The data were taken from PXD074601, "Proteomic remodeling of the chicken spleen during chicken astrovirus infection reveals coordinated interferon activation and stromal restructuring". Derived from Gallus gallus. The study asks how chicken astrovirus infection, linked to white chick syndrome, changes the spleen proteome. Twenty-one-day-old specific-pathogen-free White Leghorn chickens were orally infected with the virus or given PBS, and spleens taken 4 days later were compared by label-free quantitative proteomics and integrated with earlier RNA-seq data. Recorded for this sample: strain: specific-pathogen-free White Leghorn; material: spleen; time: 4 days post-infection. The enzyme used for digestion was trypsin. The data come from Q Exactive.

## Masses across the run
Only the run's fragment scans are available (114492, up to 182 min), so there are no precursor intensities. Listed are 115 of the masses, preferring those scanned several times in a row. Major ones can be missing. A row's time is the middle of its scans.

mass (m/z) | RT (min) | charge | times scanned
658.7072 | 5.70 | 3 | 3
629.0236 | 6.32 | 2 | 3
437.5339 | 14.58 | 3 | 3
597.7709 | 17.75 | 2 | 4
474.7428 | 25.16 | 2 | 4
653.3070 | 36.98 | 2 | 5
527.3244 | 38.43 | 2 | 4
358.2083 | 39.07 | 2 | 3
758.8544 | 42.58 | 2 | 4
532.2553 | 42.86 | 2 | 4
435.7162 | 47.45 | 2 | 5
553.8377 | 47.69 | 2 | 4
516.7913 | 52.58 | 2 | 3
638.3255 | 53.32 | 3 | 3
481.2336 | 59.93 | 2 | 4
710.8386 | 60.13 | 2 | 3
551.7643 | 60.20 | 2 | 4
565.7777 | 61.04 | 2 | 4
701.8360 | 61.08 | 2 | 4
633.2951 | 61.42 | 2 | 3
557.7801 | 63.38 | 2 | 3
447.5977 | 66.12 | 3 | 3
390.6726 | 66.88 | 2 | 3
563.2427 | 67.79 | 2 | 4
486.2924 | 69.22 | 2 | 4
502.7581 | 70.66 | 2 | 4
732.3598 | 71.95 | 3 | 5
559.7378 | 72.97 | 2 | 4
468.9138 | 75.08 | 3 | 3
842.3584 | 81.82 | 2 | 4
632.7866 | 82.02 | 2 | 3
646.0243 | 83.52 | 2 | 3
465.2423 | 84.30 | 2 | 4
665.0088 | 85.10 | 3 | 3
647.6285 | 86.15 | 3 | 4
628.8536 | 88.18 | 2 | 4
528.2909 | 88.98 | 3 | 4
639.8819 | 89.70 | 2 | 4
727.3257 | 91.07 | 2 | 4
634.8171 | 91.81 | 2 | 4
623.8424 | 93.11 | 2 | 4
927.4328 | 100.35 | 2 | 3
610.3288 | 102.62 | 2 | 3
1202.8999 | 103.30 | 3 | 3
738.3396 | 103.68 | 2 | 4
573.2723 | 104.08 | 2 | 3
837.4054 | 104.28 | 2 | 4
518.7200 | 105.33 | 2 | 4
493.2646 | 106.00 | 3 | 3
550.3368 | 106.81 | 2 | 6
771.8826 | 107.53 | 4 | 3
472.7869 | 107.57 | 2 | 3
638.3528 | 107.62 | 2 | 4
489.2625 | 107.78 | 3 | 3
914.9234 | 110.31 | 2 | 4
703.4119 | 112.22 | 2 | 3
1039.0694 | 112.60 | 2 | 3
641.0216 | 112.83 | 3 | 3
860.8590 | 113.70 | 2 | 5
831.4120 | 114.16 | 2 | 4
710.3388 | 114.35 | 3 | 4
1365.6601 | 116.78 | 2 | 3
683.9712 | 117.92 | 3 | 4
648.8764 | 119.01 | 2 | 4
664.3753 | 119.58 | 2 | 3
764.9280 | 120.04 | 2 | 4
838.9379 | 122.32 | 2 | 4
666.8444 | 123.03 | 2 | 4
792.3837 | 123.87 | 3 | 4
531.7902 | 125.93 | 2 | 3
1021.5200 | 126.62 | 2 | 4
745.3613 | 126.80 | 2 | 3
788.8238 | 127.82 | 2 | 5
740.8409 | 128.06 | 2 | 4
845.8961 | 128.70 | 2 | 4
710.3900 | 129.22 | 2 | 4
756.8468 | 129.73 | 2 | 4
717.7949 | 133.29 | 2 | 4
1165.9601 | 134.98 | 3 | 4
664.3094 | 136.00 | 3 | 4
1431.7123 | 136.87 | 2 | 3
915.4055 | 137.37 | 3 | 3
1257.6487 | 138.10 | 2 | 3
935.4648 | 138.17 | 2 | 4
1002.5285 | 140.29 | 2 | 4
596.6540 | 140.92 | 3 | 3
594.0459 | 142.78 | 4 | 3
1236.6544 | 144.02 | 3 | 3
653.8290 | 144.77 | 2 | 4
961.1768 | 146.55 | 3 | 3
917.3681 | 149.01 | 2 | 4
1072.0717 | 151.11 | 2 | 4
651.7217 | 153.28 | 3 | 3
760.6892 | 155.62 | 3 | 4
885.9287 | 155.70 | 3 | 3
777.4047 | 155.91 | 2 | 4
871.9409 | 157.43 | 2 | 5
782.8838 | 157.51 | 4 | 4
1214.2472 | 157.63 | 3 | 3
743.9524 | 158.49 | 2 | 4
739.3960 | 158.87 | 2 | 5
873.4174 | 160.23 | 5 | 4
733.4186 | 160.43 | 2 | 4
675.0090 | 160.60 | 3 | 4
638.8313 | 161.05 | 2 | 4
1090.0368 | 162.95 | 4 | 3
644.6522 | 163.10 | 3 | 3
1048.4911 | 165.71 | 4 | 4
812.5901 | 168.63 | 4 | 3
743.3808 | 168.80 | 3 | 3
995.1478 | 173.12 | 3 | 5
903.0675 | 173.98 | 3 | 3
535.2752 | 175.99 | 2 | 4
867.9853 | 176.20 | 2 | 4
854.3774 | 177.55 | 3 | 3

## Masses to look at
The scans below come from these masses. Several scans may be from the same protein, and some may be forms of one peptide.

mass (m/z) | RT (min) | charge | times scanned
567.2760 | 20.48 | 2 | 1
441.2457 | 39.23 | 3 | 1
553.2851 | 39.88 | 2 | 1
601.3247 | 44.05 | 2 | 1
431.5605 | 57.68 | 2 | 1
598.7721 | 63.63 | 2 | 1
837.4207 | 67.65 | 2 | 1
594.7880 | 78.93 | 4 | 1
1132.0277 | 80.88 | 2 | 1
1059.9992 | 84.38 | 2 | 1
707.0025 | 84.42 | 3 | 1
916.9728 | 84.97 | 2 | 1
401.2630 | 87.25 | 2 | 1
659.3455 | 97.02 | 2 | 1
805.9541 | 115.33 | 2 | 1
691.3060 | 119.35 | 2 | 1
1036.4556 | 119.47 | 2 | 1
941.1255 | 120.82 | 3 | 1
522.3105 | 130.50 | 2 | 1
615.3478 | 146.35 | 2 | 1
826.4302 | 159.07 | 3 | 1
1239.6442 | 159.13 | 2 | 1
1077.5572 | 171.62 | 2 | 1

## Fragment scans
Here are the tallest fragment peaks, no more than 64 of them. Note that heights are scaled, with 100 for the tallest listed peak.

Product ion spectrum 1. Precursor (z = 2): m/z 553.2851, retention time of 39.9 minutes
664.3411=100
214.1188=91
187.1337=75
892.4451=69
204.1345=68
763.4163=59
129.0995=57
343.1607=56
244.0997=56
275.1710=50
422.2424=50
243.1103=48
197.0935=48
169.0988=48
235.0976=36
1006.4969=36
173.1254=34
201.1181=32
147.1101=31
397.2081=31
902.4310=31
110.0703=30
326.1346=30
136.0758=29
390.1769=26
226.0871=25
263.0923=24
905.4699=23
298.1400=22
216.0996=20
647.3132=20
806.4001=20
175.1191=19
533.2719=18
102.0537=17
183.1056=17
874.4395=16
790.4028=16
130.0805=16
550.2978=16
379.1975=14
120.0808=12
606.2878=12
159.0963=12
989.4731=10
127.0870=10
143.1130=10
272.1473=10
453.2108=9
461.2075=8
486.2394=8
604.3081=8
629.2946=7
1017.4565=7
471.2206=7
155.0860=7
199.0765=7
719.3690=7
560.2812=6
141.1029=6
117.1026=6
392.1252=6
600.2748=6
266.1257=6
Annotation: 664.3411 [y6] | 214.1188 [b2] | 892.4451 [y8] | 204.1345 [y2] | 763.4163 [y7] | 343.1607 [b3] | 275.1710 [y3] | 422.2424 [y4] | 243.1103 [int. NQ] | 197.0935 [b2-NH3] | 1006.4969 [y9] | 147.1101 [y1] | 902.4310 [b8] | 326.1346 [b3-NH3] | 390.1769 [int. NQF] | 647.3132 [y6-NH3] | 533.2719 [y5-NH3] | 102.0537 [immonium E] | 874.4395 [y8-H2O] | 550.2978 [y5] | 120.0808 [immonium F] | 989.4731 [y9-NH3] | 471.2206 [int. EVNQ]
Best match: VNEVNQFAGK
Posterior probability: 99%

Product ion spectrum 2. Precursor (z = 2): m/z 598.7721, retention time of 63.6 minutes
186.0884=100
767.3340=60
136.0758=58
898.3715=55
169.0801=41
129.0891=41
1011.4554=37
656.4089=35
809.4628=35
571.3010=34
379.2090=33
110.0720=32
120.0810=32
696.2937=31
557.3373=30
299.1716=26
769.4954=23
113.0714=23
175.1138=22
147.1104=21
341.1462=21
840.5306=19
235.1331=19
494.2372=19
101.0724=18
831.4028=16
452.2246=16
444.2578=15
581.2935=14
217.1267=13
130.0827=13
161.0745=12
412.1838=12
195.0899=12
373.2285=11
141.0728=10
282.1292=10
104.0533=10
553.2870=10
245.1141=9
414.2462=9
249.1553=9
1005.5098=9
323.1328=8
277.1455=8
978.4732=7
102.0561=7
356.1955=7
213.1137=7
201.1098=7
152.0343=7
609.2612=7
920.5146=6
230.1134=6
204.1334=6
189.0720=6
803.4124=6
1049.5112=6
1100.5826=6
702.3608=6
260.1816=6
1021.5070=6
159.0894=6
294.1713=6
Annotation: 186.0884 [b2] | 767.3340 [y7] | 898.3715 [y8] | 1011.4554 [y9] | 379.2090 [y3] | 120.0810 [immonium F] | 696.2937 [y6] | 299.1716 [b3] | 494.2372 [y4] | 101.0724 [immonium Q] | 104.0533 [immonium M] | 609.2612 [y5]
Best match: GQLMASDDFGR
Posterior probability: 99%

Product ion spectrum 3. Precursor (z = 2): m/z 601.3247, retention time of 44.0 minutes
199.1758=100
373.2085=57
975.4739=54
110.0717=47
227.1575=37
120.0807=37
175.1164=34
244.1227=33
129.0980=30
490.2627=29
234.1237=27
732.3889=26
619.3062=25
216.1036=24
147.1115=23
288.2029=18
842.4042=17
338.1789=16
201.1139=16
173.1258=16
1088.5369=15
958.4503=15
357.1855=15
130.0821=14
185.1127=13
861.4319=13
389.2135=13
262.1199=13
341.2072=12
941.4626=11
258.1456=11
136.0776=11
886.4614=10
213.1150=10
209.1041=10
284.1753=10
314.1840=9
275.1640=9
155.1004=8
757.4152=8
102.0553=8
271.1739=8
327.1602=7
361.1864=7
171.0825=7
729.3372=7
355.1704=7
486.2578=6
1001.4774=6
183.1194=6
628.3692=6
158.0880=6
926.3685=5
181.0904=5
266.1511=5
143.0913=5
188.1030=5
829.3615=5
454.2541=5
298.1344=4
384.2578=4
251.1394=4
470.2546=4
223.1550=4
Annotation: 975.4739 [y8] | 490.2627 [y4] | 732.3889 [y6] | 619.3062 [y5] | 147.1115 [y1] | 958.4503 [y8-NH3] | 861.4319 [y7] | 389.2135 [y3] | 258.1456 [y2-NH3] | 102.0553 [immonium E] | 470.2546 [b4]
Best match: IINELETNQK
Posterior probability: 99%

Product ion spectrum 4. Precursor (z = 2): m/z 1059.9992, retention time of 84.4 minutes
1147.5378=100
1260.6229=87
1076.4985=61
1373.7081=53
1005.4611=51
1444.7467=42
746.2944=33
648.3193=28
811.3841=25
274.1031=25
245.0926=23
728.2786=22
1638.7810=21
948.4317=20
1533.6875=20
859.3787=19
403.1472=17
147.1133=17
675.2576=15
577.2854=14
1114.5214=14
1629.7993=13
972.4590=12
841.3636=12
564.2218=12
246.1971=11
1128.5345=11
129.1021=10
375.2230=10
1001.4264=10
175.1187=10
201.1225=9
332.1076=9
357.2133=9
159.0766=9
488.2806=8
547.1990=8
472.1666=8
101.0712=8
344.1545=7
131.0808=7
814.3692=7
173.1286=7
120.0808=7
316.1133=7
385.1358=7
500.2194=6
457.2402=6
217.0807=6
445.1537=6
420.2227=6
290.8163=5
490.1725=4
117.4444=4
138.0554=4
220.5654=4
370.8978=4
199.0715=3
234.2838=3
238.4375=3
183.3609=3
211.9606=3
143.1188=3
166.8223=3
Annotation: 1147.5378 [y11] | 1260.6229 [y12] | 1076.4985 [y10] | 1373.7081 [y13] | 1005.4611 [y9] | 1444.7467 [y14] | 746.2944 [b8] | 648.3193 [y6] | 811.3841 [y7] | 274.1031 [b3] | 728.2786 [b8-H2O] | 948.4317 [y8] | 859.3787 [b9] | 403.1472 [b4] | 147.1133 [y1] | 675.2576 [b7] | 577.2854 [y5] | 972.4590 [b10] | 841.3636 [b9-H2O] | 129.1021 [y1-H2O] | 375.2230 [y3] | 332.1076 [int. DES] | 357.2133 [y3-H2O] | 159.0766 [b2] | 547.1990 [b6] | 472.1666 [b5-H2O] | 101.0712 [immonium Q] | 344.1545 [int. SGQA] | 131.0808 [a2] | 316.1133 [int. ADE] | 385.1358 [b4-H2O] | 217.0807 [int. ES] | 490.1725 [b5] | 199.0715 [int. ES-H2O]
Best match: SADESGQALLAAGHYASDEVK
Posterior probability: 99%

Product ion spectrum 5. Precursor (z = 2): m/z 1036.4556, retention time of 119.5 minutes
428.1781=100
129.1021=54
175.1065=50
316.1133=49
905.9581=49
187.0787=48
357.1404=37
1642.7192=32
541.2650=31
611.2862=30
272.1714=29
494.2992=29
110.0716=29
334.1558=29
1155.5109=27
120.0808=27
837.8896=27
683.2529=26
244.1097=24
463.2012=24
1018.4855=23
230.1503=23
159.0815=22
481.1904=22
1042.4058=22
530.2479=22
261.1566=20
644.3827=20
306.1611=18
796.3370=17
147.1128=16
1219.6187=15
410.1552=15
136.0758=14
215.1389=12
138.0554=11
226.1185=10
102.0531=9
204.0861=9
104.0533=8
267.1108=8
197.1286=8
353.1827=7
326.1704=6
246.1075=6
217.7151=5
Annotation: 129.1021 [y1-H2O] | 316.1133 [b3] | 1642.7192 [y14] | 683.2529 [y6] | 481.1904 [y4] | 1042.4058 [y9] | 530.2479 [b5] | 261.1566 [y2] | 796.3370 [y7] | 147.1128 [y1] | 410.1552 [y3] | 104.0533 [immonium M]
Best match: GEEITKEEIDMLSDAC(mmts)NK as its M+1 isotope
Posterior probability: 99%

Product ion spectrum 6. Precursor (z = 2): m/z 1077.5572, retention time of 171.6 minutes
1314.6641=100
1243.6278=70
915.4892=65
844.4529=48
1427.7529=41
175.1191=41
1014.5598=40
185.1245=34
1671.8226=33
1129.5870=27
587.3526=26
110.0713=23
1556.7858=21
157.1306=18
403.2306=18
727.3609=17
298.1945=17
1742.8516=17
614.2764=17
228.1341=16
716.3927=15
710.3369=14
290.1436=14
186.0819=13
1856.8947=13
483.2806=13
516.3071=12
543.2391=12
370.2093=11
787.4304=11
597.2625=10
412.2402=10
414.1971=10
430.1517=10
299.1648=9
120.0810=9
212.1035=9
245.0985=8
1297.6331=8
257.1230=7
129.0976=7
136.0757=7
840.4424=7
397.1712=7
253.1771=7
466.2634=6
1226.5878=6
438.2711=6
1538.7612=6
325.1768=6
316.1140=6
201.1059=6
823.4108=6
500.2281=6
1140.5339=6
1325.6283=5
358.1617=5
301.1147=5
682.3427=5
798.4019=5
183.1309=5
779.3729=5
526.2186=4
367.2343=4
Annotation: 1314.6641 [y13] | 1243.6278 [y12] | 915.4892 [y9] | 844.4529 [y8] | 1427.7529 [y14] | 175.1191 [y1] | 1014.5598 [y10] | 1671.8226 [y16] | 1129.5870 [y11] | 587.3526 [y5] | 1556.7858 [y15] | 157.1306 [a2] | 403.2306 [y3] | 727.3609 [b7] | 1742.8516 [y17] | 228.1341 [int. IN] | 716.3927 [y6] | 710.3369 [b7-NH3] | 290.1436 [y2] | 1856.8947 [y18] | 516.3071 [y4] | 787.4304 [y7] | 414.1971 [int. INAD] | 1297.6331 [y13-NH3] | 840.4424 [b8] | 466.2634 [b5-NH3] | 1226.5878 [y12-NH3] | 1538.7612 [y15-H2O] | 316.1140 [int. ADE] | 823.4108 [b8-NH3] | 358.1617 [int. DEL] | 301.1147 [int. NAD]
Best match: ALINADELANDVAGAEALLDR
Posterior probability: 99%

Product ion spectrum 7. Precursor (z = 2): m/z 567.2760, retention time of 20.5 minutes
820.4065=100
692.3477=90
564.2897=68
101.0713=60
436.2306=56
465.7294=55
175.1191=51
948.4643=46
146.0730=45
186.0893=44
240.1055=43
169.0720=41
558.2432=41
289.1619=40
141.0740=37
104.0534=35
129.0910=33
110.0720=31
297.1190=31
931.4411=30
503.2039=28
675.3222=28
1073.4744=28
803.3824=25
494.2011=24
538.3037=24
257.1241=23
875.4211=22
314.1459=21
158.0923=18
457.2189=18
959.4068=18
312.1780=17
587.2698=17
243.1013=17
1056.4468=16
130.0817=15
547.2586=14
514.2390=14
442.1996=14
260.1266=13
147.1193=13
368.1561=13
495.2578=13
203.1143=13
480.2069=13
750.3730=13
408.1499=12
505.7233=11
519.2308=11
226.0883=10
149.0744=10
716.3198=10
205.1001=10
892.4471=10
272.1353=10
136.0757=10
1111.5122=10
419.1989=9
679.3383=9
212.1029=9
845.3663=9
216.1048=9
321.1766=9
Annotation: 820.4065 [y6] | 692.3477 [y5] | 564.2897 [y4] | 101.0713 [immonium Q] | 436.2306 [y3] | 175.1191 [y1] | 948.4643 [y7] | 186.0893 [b2] | 289.1619 [y2] | 297.1190 [b3-NH3] | 931.4411 [y7-NH3] | 675.3222 [y5-NH3] | 803.3824 [y6-NH3] | 257.1241 [int. QQ] | 314.1459 [b3] | 158.0923 [a2] | 547.2586 [y4-NH3] | 272.1353 [y2-NH3]
Best match: ANQQQQFNR
Posterior probability: 99%

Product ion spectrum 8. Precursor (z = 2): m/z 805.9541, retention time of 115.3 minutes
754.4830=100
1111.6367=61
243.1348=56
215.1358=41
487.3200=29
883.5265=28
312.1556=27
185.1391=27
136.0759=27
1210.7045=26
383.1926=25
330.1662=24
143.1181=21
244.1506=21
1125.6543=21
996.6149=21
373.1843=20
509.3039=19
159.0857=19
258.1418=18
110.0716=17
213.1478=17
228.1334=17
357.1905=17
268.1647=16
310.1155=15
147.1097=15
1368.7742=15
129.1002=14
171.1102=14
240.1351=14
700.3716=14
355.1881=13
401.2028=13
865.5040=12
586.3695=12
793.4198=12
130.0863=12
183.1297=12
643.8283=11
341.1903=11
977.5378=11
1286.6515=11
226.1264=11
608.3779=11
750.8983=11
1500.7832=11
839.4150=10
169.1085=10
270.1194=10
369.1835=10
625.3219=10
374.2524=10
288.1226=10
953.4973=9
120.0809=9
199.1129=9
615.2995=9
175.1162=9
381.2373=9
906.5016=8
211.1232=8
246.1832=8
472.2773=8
Annotation: 754.4830 [y7] | 1111.6367 [y10] | 243.1348 [b2] | 487.3200 [y4] | 883.5265 [y8] | 312.1556 [b3-H2O] | 1210.7045 [y11] | 383.1926 [b4-H2O] | 330.1662 [b3] | 996.6149 [y9] | 228.1334 [int. QV] | 268.1647 [int. PAV] | 1368.7742 [y13] | 401.2028 [b4] | 130.0863 [y1-NH3] | 608.3779 [int. PAVLQV] | 839.4150 [b8-H2O] | 615.2995 [b6] | 246.1832 [y2]
Best match: LESAVDLEPAVLQVK
Posterior probability: 99%

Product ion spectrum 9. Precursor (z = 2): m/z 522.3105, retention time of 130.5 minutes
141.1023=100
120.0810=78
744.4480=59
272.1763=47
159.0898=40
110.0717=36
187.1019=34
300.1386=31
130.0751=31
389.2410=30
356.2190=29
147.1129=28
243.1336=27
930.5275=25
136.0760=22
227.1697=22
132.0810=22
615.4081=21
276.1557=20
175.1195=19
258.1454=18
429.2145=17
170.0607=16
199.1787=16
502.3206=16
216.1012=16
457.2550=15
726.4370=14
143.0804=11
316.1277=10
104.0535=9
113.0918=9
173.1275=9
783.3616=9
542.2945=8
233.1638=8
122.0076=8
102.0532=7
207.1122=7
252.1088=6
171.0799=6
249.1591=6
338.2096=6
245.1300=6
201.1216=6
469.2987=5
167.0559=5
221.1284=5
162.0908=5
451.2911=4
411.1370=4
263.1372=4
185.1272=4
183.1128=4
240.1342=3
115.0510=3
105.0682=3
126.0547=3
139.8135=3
Annotation: 744.4480 [y6] | 272.1763 [a2] | 159.0898 [immonium W] | 389.2410 [y3] | 356.2190 [int. ELL] | 147.1129 [y1] | 930.5275 [y7] | 615.4081 [y5] | 276.1557 [y2] | 258.1454 [y2-H2O] | 429.2145 [b3] | 502.3206 [y4] | 457.2550 [y7-NH3^2+] | 726.4370 [y6-H2O] | 542.2945 [b4] | 338.2096 [int. ELL-H2O] | 469.2987 [int. ELLL]
Best match: LWELLLEK
Posterior probability: 99%

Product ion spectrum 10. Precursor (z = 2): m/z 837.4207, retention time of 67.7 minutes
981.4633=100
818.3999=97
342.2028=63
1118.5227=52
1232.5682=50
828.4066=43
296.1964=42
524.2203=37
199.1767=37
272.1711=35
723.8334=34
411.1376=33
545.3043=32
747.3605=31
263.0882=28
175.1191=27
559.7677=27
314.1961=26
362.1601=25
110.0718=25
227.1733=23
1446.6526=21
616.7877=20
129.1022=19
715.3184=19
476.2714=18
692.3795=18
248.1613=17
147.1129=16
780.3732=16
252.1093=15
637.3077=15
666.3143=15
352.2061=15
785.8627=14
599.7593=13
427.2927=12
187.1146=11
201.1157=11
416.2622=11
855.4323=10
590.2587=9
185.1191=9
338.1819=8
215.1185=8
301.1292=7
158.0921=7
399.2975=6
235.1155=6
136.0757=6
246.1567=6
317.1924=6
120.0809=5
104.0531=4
Annotation: 981.4633 [y9] | 818.3999 [y8] | 342.2028 [b3] | 1118.5227 [y10] | 1232.5682 [y11] | 828.4066 [precursor-NH3^2+] | 199.1767 [a2] | 723.8334 [y13^2+] | 545.3043 [y5] | 747.3605 [y7] | 175.1191 [y1] | 559.7677 [y10^2+] | 110.0718 [immonium H] | 227.1733 [b2] | 1446.6526 [y13] | 616.7877 [y11^2+] | 715.3184 [y13-NH3^2+] | 692.3795 [b6] | 780.3732 [y14^2+] | 252.1093 [int. NH] | 666.3143 [y12^2+] | 416.2622 [y4] | 855.4323 [b7] | 301.1292 [int. HY] | 158.0921 [y1-NH3] | 136.0757 [immonium Y] | 246.1567 [y2] | 317.1924 [y3]
Best match: LIDVNHYASDEVAAR as its M+1 isotope
Posterior probability: 99%

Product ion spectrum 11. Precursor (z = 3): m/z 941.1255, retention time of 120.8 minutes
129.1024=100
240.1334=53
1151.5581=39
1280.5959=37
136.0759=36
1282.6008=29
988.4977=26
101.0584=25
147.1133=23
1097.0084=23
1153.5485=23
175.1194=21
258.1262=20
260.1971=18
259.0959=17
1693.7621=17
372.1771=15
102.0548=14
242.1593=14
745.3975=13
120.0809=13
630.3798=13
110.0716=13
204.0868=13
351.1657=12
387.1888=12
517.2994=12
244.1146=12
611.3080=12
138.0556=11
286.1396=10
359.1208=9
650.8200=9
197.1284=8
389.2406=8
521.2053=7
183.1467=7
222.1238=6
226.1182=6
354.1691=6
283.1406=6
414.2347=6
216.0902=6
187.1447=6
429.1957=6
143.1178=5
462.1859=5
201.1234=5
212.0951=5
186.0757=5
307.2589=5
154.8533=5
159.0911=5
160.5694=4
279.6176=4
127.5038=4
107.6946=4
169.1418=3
Annotation: 129.1024 [y1-H2O] | 240.1334 [b2-H2O] | 1151.5581 [y9] | 1280.5959 [y10] | 136.0759 [immonium Y] | 1282.6008 [y21^2+] | 988.4977 [y8] | 147.1133 [y1] | 260.1971 [y2] | 372.1771 [int. EEL] | 102.0548 [a1] | 630.3798 [y5] | 387.1888 [b3] | 517.2994 [y4] | 611.3080 [b5-H2O] | 286.1396 [int. GDI] | 359.1208 [int. NED] | 650.8200 [b11^2+] | 389.2406 [y3] | 354.1691 [int. EEL-H2O] | 414.2347 [int. LKGD]
Best match: EKEELEELKGDIQEYNEDLQEIK
Posterior probability: 99%

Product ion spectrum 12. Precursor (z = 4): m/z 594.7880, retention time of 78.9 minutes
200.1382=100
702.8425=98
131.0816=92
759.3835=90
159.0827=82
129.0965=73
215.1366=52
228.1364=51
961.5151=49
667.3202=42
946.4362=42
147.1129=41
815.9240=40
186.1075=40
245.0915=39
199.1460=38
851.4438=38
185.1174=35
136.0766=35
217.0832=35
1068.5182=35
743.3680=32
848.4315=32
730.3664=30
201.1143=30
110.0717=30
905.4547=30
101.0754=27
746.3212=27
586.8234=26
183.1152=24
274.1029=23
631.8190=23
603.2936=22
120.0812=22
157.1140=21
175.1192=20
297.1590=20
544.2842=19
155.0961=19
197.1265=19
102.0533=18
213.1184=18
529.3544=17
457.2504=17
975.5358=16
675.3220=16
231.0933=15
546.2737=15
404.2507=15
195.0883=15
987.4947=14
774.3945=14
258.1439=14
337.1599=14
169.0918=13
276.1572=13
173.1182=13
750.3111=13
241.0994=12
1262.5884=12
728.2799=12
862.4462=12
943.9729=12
Relative to scan 4, this peptide measures about 257.14 Da heavier. The peaks in common include that scan's b3 and y1. Shifted by that mass: that scan's y6 to 905.4547 (y8 here), y7 to 1068.5182 (y9 here), y9 to 1262.5884 (y11 here).
Annotation: 702.8425 [y13^2+] | 131.0816 [a2] | 759.3835 [y14^2+] | 667.3202 [y12^2+] | 147.1129 [y1] | 815.9240 [y15^2+] | 851.4438 [y16^2+] | 136.0766 [immonium Y] | 1068.5182 [y9] | 730.3664 [y6-NH3] | 110.0717 [immonium H] | 905.4547 [y8] | 274.1029 [b3] | 603.2936 [y10^2+] | 544.2842 [y15^3+] | 102.0533 [immonium E] | 404.2507 [y3] | 987.4947 [y19^2+] | 258.1439 [y2-H2O] | 337.1599 [int. AAGH] | 276.1572 [y2] | 1262.5884 [y11] | 728.2799 [b8-H2O] | 943.9729 [y18^2+]
Best match: SADESGQALLAAGHYASDEVKEK
Posterior probability: 99%

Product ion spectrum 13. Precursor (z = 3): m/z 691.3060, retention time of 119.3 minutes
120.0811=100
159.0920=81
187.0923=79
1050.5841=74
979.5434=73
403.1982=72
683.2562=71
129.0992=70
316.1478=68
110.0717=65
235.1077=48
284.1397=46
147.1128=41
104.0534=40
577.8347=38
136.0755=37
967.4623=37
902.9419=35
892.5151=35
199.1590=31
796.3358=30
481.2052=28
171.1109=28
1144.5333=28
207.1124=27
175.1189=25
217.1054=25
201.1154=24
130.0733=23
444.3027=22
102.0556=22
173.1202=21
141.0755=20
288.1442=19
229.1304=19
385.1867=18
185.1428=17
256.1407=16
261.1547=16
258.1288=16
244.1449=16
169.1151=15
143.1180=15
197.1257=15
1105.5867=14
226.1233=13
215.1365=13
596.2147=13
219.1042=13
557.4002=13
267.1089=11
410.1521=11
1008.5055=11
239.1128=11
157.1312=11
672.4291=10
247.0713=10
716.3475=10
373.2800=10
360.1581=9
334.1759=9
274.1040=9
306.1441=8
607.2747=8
Annotation: 683.2562 [y6] | 147.1128 [y1] | 104.0534 [immonium M] | 796.3358 [y7] | 1144.5333 [b10] | 102.0556 [immonium E] | 385.1867 [b7-H2O^2+] | 261.1547 [y2] | 596.2147 [y5] | 410.1521 [y3]
Best match: GEEITKEEIDMLSDAC(mmts)NK as its M+1 isotope
Posterior probability: 85%

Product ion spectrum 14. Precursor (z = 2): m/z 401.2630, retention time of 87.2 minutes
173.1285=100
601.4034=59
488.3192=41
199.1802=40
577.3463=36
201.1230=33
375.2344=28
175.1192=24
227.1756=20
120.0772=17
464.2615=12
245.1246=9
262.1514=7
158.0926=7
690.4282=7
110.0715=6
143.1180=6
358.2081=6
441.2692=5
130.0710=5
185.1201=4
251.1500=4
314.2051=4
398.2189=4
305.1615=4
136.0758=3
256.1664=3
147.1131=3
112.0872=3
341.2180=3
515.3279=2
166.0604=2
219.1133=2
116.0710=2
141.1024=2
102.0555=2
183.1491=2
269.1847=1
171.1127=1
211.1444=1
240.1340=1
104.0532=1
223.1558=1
Annotation: 173.1285 [a2] | 601.4034 [y5] | 488.3192 [y4] | 199.1802 [int. LL-CO] | 201.1230 [b2] | 375.2344 [y3] | 175.1192 [y1] | 227.1756 [int. LL] | 245.1246 [y2-NH3] | 262.1514 [y2] | 158.0926 [y1-NH3] | 358.2081 [y3-NH3] | 314.2051 [b3] | 112.0872 [immonium R-NH3]
Best match: SLLLLSR
Posterior probability: 65%
Alternative assignments: SLLILSR 35%

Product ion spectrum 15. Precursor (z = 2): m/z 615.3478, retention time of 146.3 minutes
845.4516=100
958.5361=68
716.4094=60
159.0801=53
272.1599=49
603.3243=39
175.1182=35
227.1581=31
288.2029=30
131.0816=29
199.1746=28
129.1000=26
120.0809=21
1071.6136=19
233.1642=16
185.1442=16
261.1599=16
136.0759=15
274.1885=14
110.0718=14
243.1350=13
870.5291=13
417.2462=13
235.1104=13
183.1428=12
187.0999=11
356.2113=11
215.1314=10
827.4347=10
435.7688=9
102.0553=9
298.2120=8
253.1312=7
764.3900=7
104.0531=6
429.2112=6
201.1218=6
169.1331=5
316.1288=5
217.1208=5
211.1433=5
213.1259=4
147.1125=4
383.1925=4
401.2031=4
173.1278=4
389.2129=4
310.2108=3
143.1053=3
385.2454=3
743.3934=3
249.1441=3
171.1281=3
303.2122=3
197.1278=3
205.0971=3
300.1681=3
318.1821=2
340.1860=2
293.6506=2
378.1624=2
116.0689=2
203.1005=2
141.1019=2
Annotation: 845.4516 [y6] | 958.5361 [y7] | 716.4094 [y5] | 272.1599 [b3] | 603.3243 [y4] | 175.1182 [y1] | 288.2029 [y2] | 131.0816 [a2] | 1071.6136 [y8] | 243.1350 [int. LE] | 417.2462 [y3] | 827.4347 [y6-H2O] | 102.0553 [immonium E] | 298.2120 [int. ALL] | 429.2112 [int. ELW] | 316.1288 [int. WE] | 385.2454 [b4] | 300.1681 [int. LW]
Best match: SALLELWELR
Posterior probability: 99%

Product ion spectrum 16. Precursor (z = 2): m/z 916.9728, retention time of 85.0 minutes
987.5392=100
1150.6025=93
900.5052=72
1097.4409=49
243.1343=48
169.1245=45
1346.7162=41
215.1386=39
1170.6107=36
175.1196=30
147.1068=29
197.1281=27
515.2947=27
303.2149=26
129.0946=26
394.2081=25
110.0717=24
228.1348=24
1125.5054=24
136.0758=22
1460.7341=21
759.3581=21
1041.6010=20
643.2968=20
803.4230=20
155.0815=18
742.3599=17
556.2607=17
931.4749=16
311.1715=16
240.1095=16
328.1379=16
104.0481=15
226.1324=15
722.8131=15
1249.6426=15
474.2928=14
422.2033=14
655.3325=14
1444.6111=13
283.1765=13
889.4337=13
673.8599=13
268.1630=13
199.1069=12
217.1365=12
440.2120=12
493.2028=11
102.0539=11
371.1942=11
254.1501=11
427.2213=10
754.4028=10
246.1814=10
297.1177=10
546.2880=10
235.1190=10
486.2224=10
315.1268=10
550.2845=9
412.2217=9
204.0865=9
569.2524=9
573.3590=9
Annotation: 987.5392 [y9] | 1150.6025 [y10] | 900.5052 [y8] | 243.1343 [b2] | 1346.7162 [y12] | 215.1386 [a2] | 136.0758 [immonium Y] | 556.2607 [int. PTEVE] | 311.1715 [int. GGPV] | 474.2928 [y4] | 655.3325 [int. PTEVEV] | 673.8599 [y12^2+] | 102.0539 [immonium E] | 254.1501 [int. GPV] | 427.2213 [int. PTEV] | 246.1814 [y2] | 486.2224 [b5] | 573.3590 [y5]
Best match: LEEGGPVYSPTEVEVVK as its M+1 isotope
Posterior probability: 99%

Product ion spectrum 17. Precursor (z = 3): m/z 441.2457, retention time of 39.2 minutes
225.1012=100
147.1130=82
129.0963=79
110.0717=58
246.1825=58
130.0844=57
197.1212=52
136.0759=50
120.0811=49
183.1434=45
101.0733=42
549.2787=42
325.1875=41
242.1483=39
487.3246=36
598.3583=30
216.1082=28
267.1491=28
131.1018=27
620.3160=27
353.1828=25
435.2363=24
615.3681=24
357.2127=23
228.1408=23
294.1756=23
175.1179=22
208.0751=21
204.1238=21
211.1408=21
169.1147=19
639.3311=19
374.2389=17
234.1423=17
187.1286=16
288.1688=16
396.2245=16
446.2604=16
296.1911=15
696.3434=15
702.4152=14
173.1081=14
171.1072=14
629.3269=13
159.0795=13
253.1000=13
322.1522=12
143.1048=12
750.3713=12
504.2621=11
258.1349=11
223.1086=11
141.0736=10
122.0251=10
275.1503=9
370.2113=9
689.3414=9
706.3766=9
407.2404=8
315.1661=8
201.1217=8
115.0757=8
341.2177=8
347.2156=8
Annotation: 225.1012 [b2] | 147.1130 [y1] | 110.0717 [immonium H] | 246.1825 [y2] | 130.0844 [y1-NH3] | 549.2787 [b5] | 325.1875 [int. PIN] | 487.3246 [y4] | 598.3583 [y5-NH3] | 620.3160 [b6] | 435.2363 [b4] | 357.2127 [y3-NH3] | 374.2389 [y3] | 396.2245 [int. PINA] | 702.4152 [y6] | 322.1522 [b3] | 370.2113 [int. QIQ] | 689.3414 [b7-H2O] | 407.2404 [a4] | 341.2177 [int. IQV]
Best match: SHPINASQIQVK
Posterior probability: 99%

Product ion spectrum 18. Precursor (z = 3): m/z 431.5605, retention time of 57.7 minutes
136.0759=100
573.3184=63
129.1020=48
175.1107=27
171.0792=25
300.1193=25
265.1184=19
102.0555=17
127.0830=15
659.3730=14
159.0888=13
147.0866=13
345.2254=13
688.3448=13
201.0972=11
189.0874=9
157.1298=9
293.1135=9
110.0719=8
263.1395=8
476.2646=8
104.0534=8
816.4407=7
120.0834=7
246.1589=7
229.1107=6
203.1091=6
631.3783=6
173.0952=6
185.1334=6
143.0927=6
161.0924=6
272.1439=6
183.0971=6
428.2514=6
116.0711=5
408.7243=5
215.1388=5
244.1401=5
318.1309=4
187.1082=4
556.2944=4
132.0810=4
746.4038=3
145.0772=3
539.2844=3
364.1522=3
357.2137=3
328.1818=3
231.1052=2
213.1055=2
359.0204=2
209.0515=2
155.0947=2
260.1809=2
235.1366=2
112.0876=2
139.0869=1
Annotation: 136.0759 [immonium Y] | 573.3184 [y5] | 265.1184 [a2] | 102.0555 [immonium E] | 345.2254 [y3] | 688.3448 [y6] | 293.1135 [b2] | 476.2646 [y4] | 104.0534 [immonium M] | 816.4407 [y7] | 246.1589 [y2] | 428.2514 [int. ALKD] | 408.7243 [y7^2+] | 556.2944 [y5-NH3] | 364.1522 [b3] | 357.2137 [int. LKD] | 112.0876 [immonium R-NH3]
Best match: YEALKDPMVAR
Posterior probability: 99%

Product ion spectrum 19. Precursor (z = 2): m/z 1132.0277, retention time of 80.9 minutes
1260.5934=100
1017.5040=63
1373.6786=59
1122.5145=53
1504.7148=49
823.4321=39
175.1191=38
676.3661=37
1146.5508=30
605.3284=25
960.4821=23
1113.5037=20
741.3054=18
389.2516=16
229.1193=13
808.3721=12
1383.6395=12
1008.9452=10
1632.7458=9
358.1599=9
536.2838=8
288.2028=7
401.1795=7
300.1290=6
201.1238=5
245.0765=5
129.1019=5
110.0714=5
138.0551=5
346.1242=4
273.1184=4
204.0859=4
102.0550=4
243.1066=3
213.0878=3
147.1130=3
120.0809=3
Annotation: 1260.5934 [y11] | 1017.5040 [y9] | 1373.6786 [y12] | 1122.5145 [precursor-H2O^2+] | 1504.7148 [y13] | 823.4321 [y7] | 175.1191 [y1] | 676.3661 [y6] | 1146.5508 [y10] | 605.3284 [y5] | 960.4821 [y8] | 741.3054 [b7-NH3] | 389.2516 [y3] | 229.1193 [b2] | 808.3721 [y14-NH3^2+] | 1008.9452 [y18-NH3^2+] | 358.1599 [b3] | 288.2028 [y2] | 401.1795 [int. TGNQ] | 300.1290 [int. GNQ] | 201.1238 [a2] | 245.0765 [int. DE] | 110.0714 [immonium H] | 346.1242 [int. DET] | 273.1184 [int. TGN] | 102.0550 [immonium E] | 243.1066 [int. NQ] | 120.0809 [immonium F]
Best match: LDETGNQMINEGHFASETIR as its M+1 isotope
Posterior probability: 99%

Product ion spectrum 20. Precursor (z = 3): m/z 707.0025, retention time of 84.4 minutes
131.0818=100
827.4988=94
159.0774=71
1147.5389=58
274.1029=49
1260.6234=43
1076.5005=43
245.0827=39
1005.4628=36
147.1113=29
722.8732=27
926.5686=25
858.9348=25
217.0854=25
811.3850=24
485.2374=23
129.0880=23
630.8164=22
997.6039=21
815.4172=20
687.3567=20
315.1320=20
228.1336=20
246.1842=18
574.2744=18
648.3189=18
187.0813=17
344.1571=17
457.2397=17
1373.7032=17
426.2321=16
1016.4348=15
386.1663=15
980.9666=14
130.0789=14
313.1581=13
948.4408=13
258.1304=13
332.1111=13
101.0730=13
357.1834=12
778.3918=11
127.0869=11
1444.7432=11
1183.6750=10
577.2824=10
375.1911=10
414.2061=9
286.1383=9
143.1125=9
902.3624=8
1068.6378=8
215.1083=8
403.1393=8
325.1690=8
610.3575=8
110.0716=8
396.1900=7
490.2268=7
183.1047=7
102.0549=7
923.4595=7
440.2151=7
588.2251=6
The same neutral mass as scan 4, at another charge and at about the same time. Shared peaks include scan 4's y7, y8, y9, y10, y11, y12, y13 and y14.
Annotation: 131.0818 [a2] | 159.0774 [b2] | 1147.5389 [y11] | 274.1029 [b3] | 1260.6234 [y12] | 1076.5005 [y10] | 1005.4628 [y9] | 147.1113 [y1] | 722.8732 [y14^2+] | 858.9348 [y17^2+] | 811.3850 [y7] | 630.8164 [y12^2+] | 815.4172 [y16^2+] | 687.3567 [y13^2+] | 246.1842 [y2] | 574.2744 [y11^2+] | 648.3189 [y6] | 344.1571 [int. SGQA] | 1373.7032 [y13] | 980.9666 [y19^2+] | 948.4408 [y8] | 332.1111 [int. DES] | 778.3918 [y15-NH3^2+] | 1444.7432 [y14] | 577.2824 [y5] | 110.0716 [immonium H] | 102.0549 [immonium E] | 923.4595 [y18^2+]
Best match: SADESGQALLAAGHYASDEVK
Posterior probability: 99%

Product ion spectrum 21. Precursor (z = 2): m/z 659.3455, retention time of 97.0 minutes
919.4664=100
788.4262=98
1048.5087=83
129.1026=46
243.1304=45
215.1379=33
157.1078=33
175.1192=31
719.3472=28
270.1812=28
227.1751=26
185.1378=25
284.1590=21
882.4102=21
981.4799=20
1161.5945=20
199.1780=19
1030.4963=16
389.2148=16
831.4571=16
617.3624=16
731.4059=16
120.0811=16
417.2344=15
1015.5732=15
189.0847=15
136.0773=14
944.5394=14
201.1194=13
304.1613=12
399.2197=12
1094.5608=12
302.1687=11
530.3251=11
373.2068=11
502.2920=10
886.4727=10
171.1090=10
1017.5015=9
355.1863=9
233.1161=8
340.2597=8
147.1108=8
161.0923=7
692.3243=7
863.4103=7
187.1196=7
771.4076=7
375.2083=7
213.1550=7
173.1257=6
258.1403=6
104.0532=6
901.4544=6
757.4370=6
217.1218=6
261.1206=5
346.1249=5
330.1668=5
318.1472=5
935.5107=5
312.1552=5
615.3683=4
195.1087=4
Annotation: 919.4664 [y8] | 788.4262 [y7] | 1048.5087 [y9] | 129.1026 [a2] | 157.1078 [y1-H2O] | 175.1192 [y1] | 270.1812 [b3] | 227.1751 [int. LI] | 1161.5945 [y10] | 1030.4963 [y9-H2O] | 617.3624 [y5] | 731.4059 [y6] | 304.1613 [y2] | 399.2197 [b4] | 530.3251 [y4] | 104.0532 [immonium M]
Best match: GVIEMGNSLIER
Posterior probability: 99%
Apparently also in the isolation window: TSIAIDTIINQK [z=2] - 302.1687 [b3] | 373.2068 [b4] | 389.2148 [y3] | 831.4571 [y7] | 944.5394 [y8] | 1015.5732 [y9]

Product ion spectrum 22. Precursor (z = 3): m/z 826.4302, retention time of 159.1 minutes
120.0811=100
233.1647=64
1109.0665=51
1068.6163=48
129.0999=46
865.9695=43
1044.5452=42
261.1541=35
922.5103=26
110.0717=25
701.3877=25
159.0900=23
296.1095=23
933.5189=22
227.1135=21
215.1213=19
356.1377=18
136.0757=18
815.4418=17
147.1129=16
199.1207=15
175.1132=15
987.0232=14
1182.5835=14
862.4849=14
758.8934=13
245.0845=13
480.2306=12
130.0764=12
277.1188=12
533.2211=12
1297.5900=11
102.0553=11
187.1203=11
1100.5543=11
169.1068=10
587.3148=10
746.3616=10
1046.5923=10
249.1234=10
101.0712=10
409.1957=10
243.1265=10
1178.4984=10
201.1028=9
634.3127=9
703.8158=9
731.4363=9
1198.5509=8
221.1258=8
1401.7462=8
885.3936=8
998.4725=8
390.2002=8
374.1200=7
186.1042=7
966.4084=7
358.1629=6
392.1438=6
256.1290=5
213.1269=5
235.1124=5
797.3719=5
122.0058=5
Annotation: 120.0811 [immonium F] | 233.1647 [a2] | 1109.0665 [y19^2+] | 865.9695 [y15^2+] | 1044.5452 [y18^2+] | 922.5103 [y16^2+] | 701.3877 [y12^2+] | 296.1095 [y2] | 815.4418 [y14^2+] | 147.1129 [y1] | 987.0232 [y17^2+] | 1182.5835 [y20^2+] | 758.8934 [y13^2+] | 480.2306 [y4] | 277.1188 [int. FE] | 102.0553 [immonium E] | 1100.5543 [y19-NH3^2+] | 249.1234 [int. FE-CO] | 101.0712 [immonium Q] | 409.1957 [y3] | 390.2002 [b3] | 374.1200 [int. EDE] | 358.1629 [int. DEL] | 392.1438 [int. FED]
Best match: LFEDELTLDNLTRPQLVALC(mmts)K
Posterior probability: 99%

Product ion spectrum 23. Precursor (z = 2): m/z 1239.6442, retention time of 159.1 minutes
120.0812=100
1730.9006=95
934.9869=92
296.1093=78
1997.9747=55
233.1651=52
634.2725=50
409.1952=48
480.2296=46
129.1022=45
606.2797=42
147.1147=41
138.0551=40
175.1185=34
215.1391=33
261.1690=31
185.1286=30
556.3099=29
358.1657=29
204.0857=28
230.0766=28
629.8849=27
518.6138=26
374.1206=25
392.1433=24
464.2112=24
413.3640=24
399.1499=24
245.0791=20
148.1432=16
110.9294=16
Annotation: 120.0812 [immonium F] | 1730.9006 [y15] | 296.1093 [y2] | 233.1651 [a2] | 634.2725 [b5] | 409.1952 [y3] | 480.2296 [y4] | 129.1022 [y1-H2O] | 606.2797 [a5] | 147.1147 [y1] | 215.1391 [int. LT] | 185.1286 [int. AL] | 230.0766 [int. DN] | 374.1206 [int. EDE] | 392.1433 [int. FED] | 245.0791 [int. ED]
Best match: LFEDELTLDNLTRPQLVALC(mmts)K as its M+1 isotope
Posterior probability: 90%

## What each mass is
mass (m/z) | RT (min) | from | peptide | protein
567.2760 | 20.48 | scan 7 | ANQQQQFNR | SPTAN1
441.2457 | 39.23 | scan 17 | SHPINASQIQVK | SPTAN1
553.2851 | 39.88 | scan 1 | VNEVNQFAGK | SPTAN1
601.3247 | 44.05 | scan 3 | IINELETNQK | LETM1
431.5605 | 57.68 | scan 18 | YEALKDPMVAR | SPTAN1
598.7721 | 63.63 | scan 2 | GQLMASDDFGR | SPTAN1
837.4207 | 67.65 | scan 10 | LIDVNHYASDEVAAR as its M+1 isotope | SPTAN1
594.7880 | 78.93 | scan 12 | SADESGQALLAAGHYASDEVKEK | SPTAN1
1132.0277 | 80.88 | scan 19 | LDETGNQMINEGHFASETIR as its M+1 isotope | SPTAN1
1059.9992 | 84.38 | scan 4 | SADESGQALLAAGHYASDEVK | SPTAN1
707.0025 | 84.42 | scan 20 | SADESGQALLAAGHYASDEVK | SPTAN1
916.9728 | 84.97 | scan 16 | LEEGGPVYSPTEVEVVK as its M+1 isotope | LETM1
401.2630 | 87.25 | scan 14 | SLLLLSR (I or L uncertain) | LETM1
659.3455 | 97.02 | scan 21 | GVIEMGNSLIER | a variant or close relative of SPTAN1
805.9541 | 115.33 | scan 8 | LESAVDLEPAVLQVK | LETM1
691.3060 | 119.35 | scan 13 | GEEITKEEIDMLSDAC(mmts)NK as its M+1 isotope | LETM1
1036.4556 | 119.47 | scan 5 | GEEITKEEIDMLSDAC(mmts)NK as its M+1 isotope | LETM1
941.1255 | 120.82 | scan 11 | EKEELEELKGDIQEYNEDLQEIK | LETM1
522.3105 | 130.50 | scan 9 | LWELLLEK | SPTAN1
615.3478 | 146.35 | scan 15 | SALLELWELR | SPTAN1
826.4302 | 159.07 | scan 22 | LFEDELTLDNLTRPQLVALC(mmts)K | LETM1
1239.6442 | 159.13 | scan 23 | LFEDELTLDNLTRPQLVALC(mmts)K as its M+1 isotope | LETM1
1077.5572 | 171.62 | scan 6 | ALINADELANDVAGAEALLDR | SPTAN1

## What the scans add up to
- Scans 1, 2, 4, 6, 7, 9, 10, 12, 15, 17, 18, 19, 20 and 21: 13 peptides of Spectrin alpha chain, non-erythrocytic 1 (SPTAN1, P07751) or of its close relatives.
- Scans 3, 5, 8, 11, 13, 14, 16, 22 and 23: 7 peptides of Mitochondrial proton/calcium exchanger protein (LETM1, Q5ZK33). These scans cover residues 131-147, 308-328, 410-416, 503-517, 549-566, 577-599 and 633-642 of its 752 residues.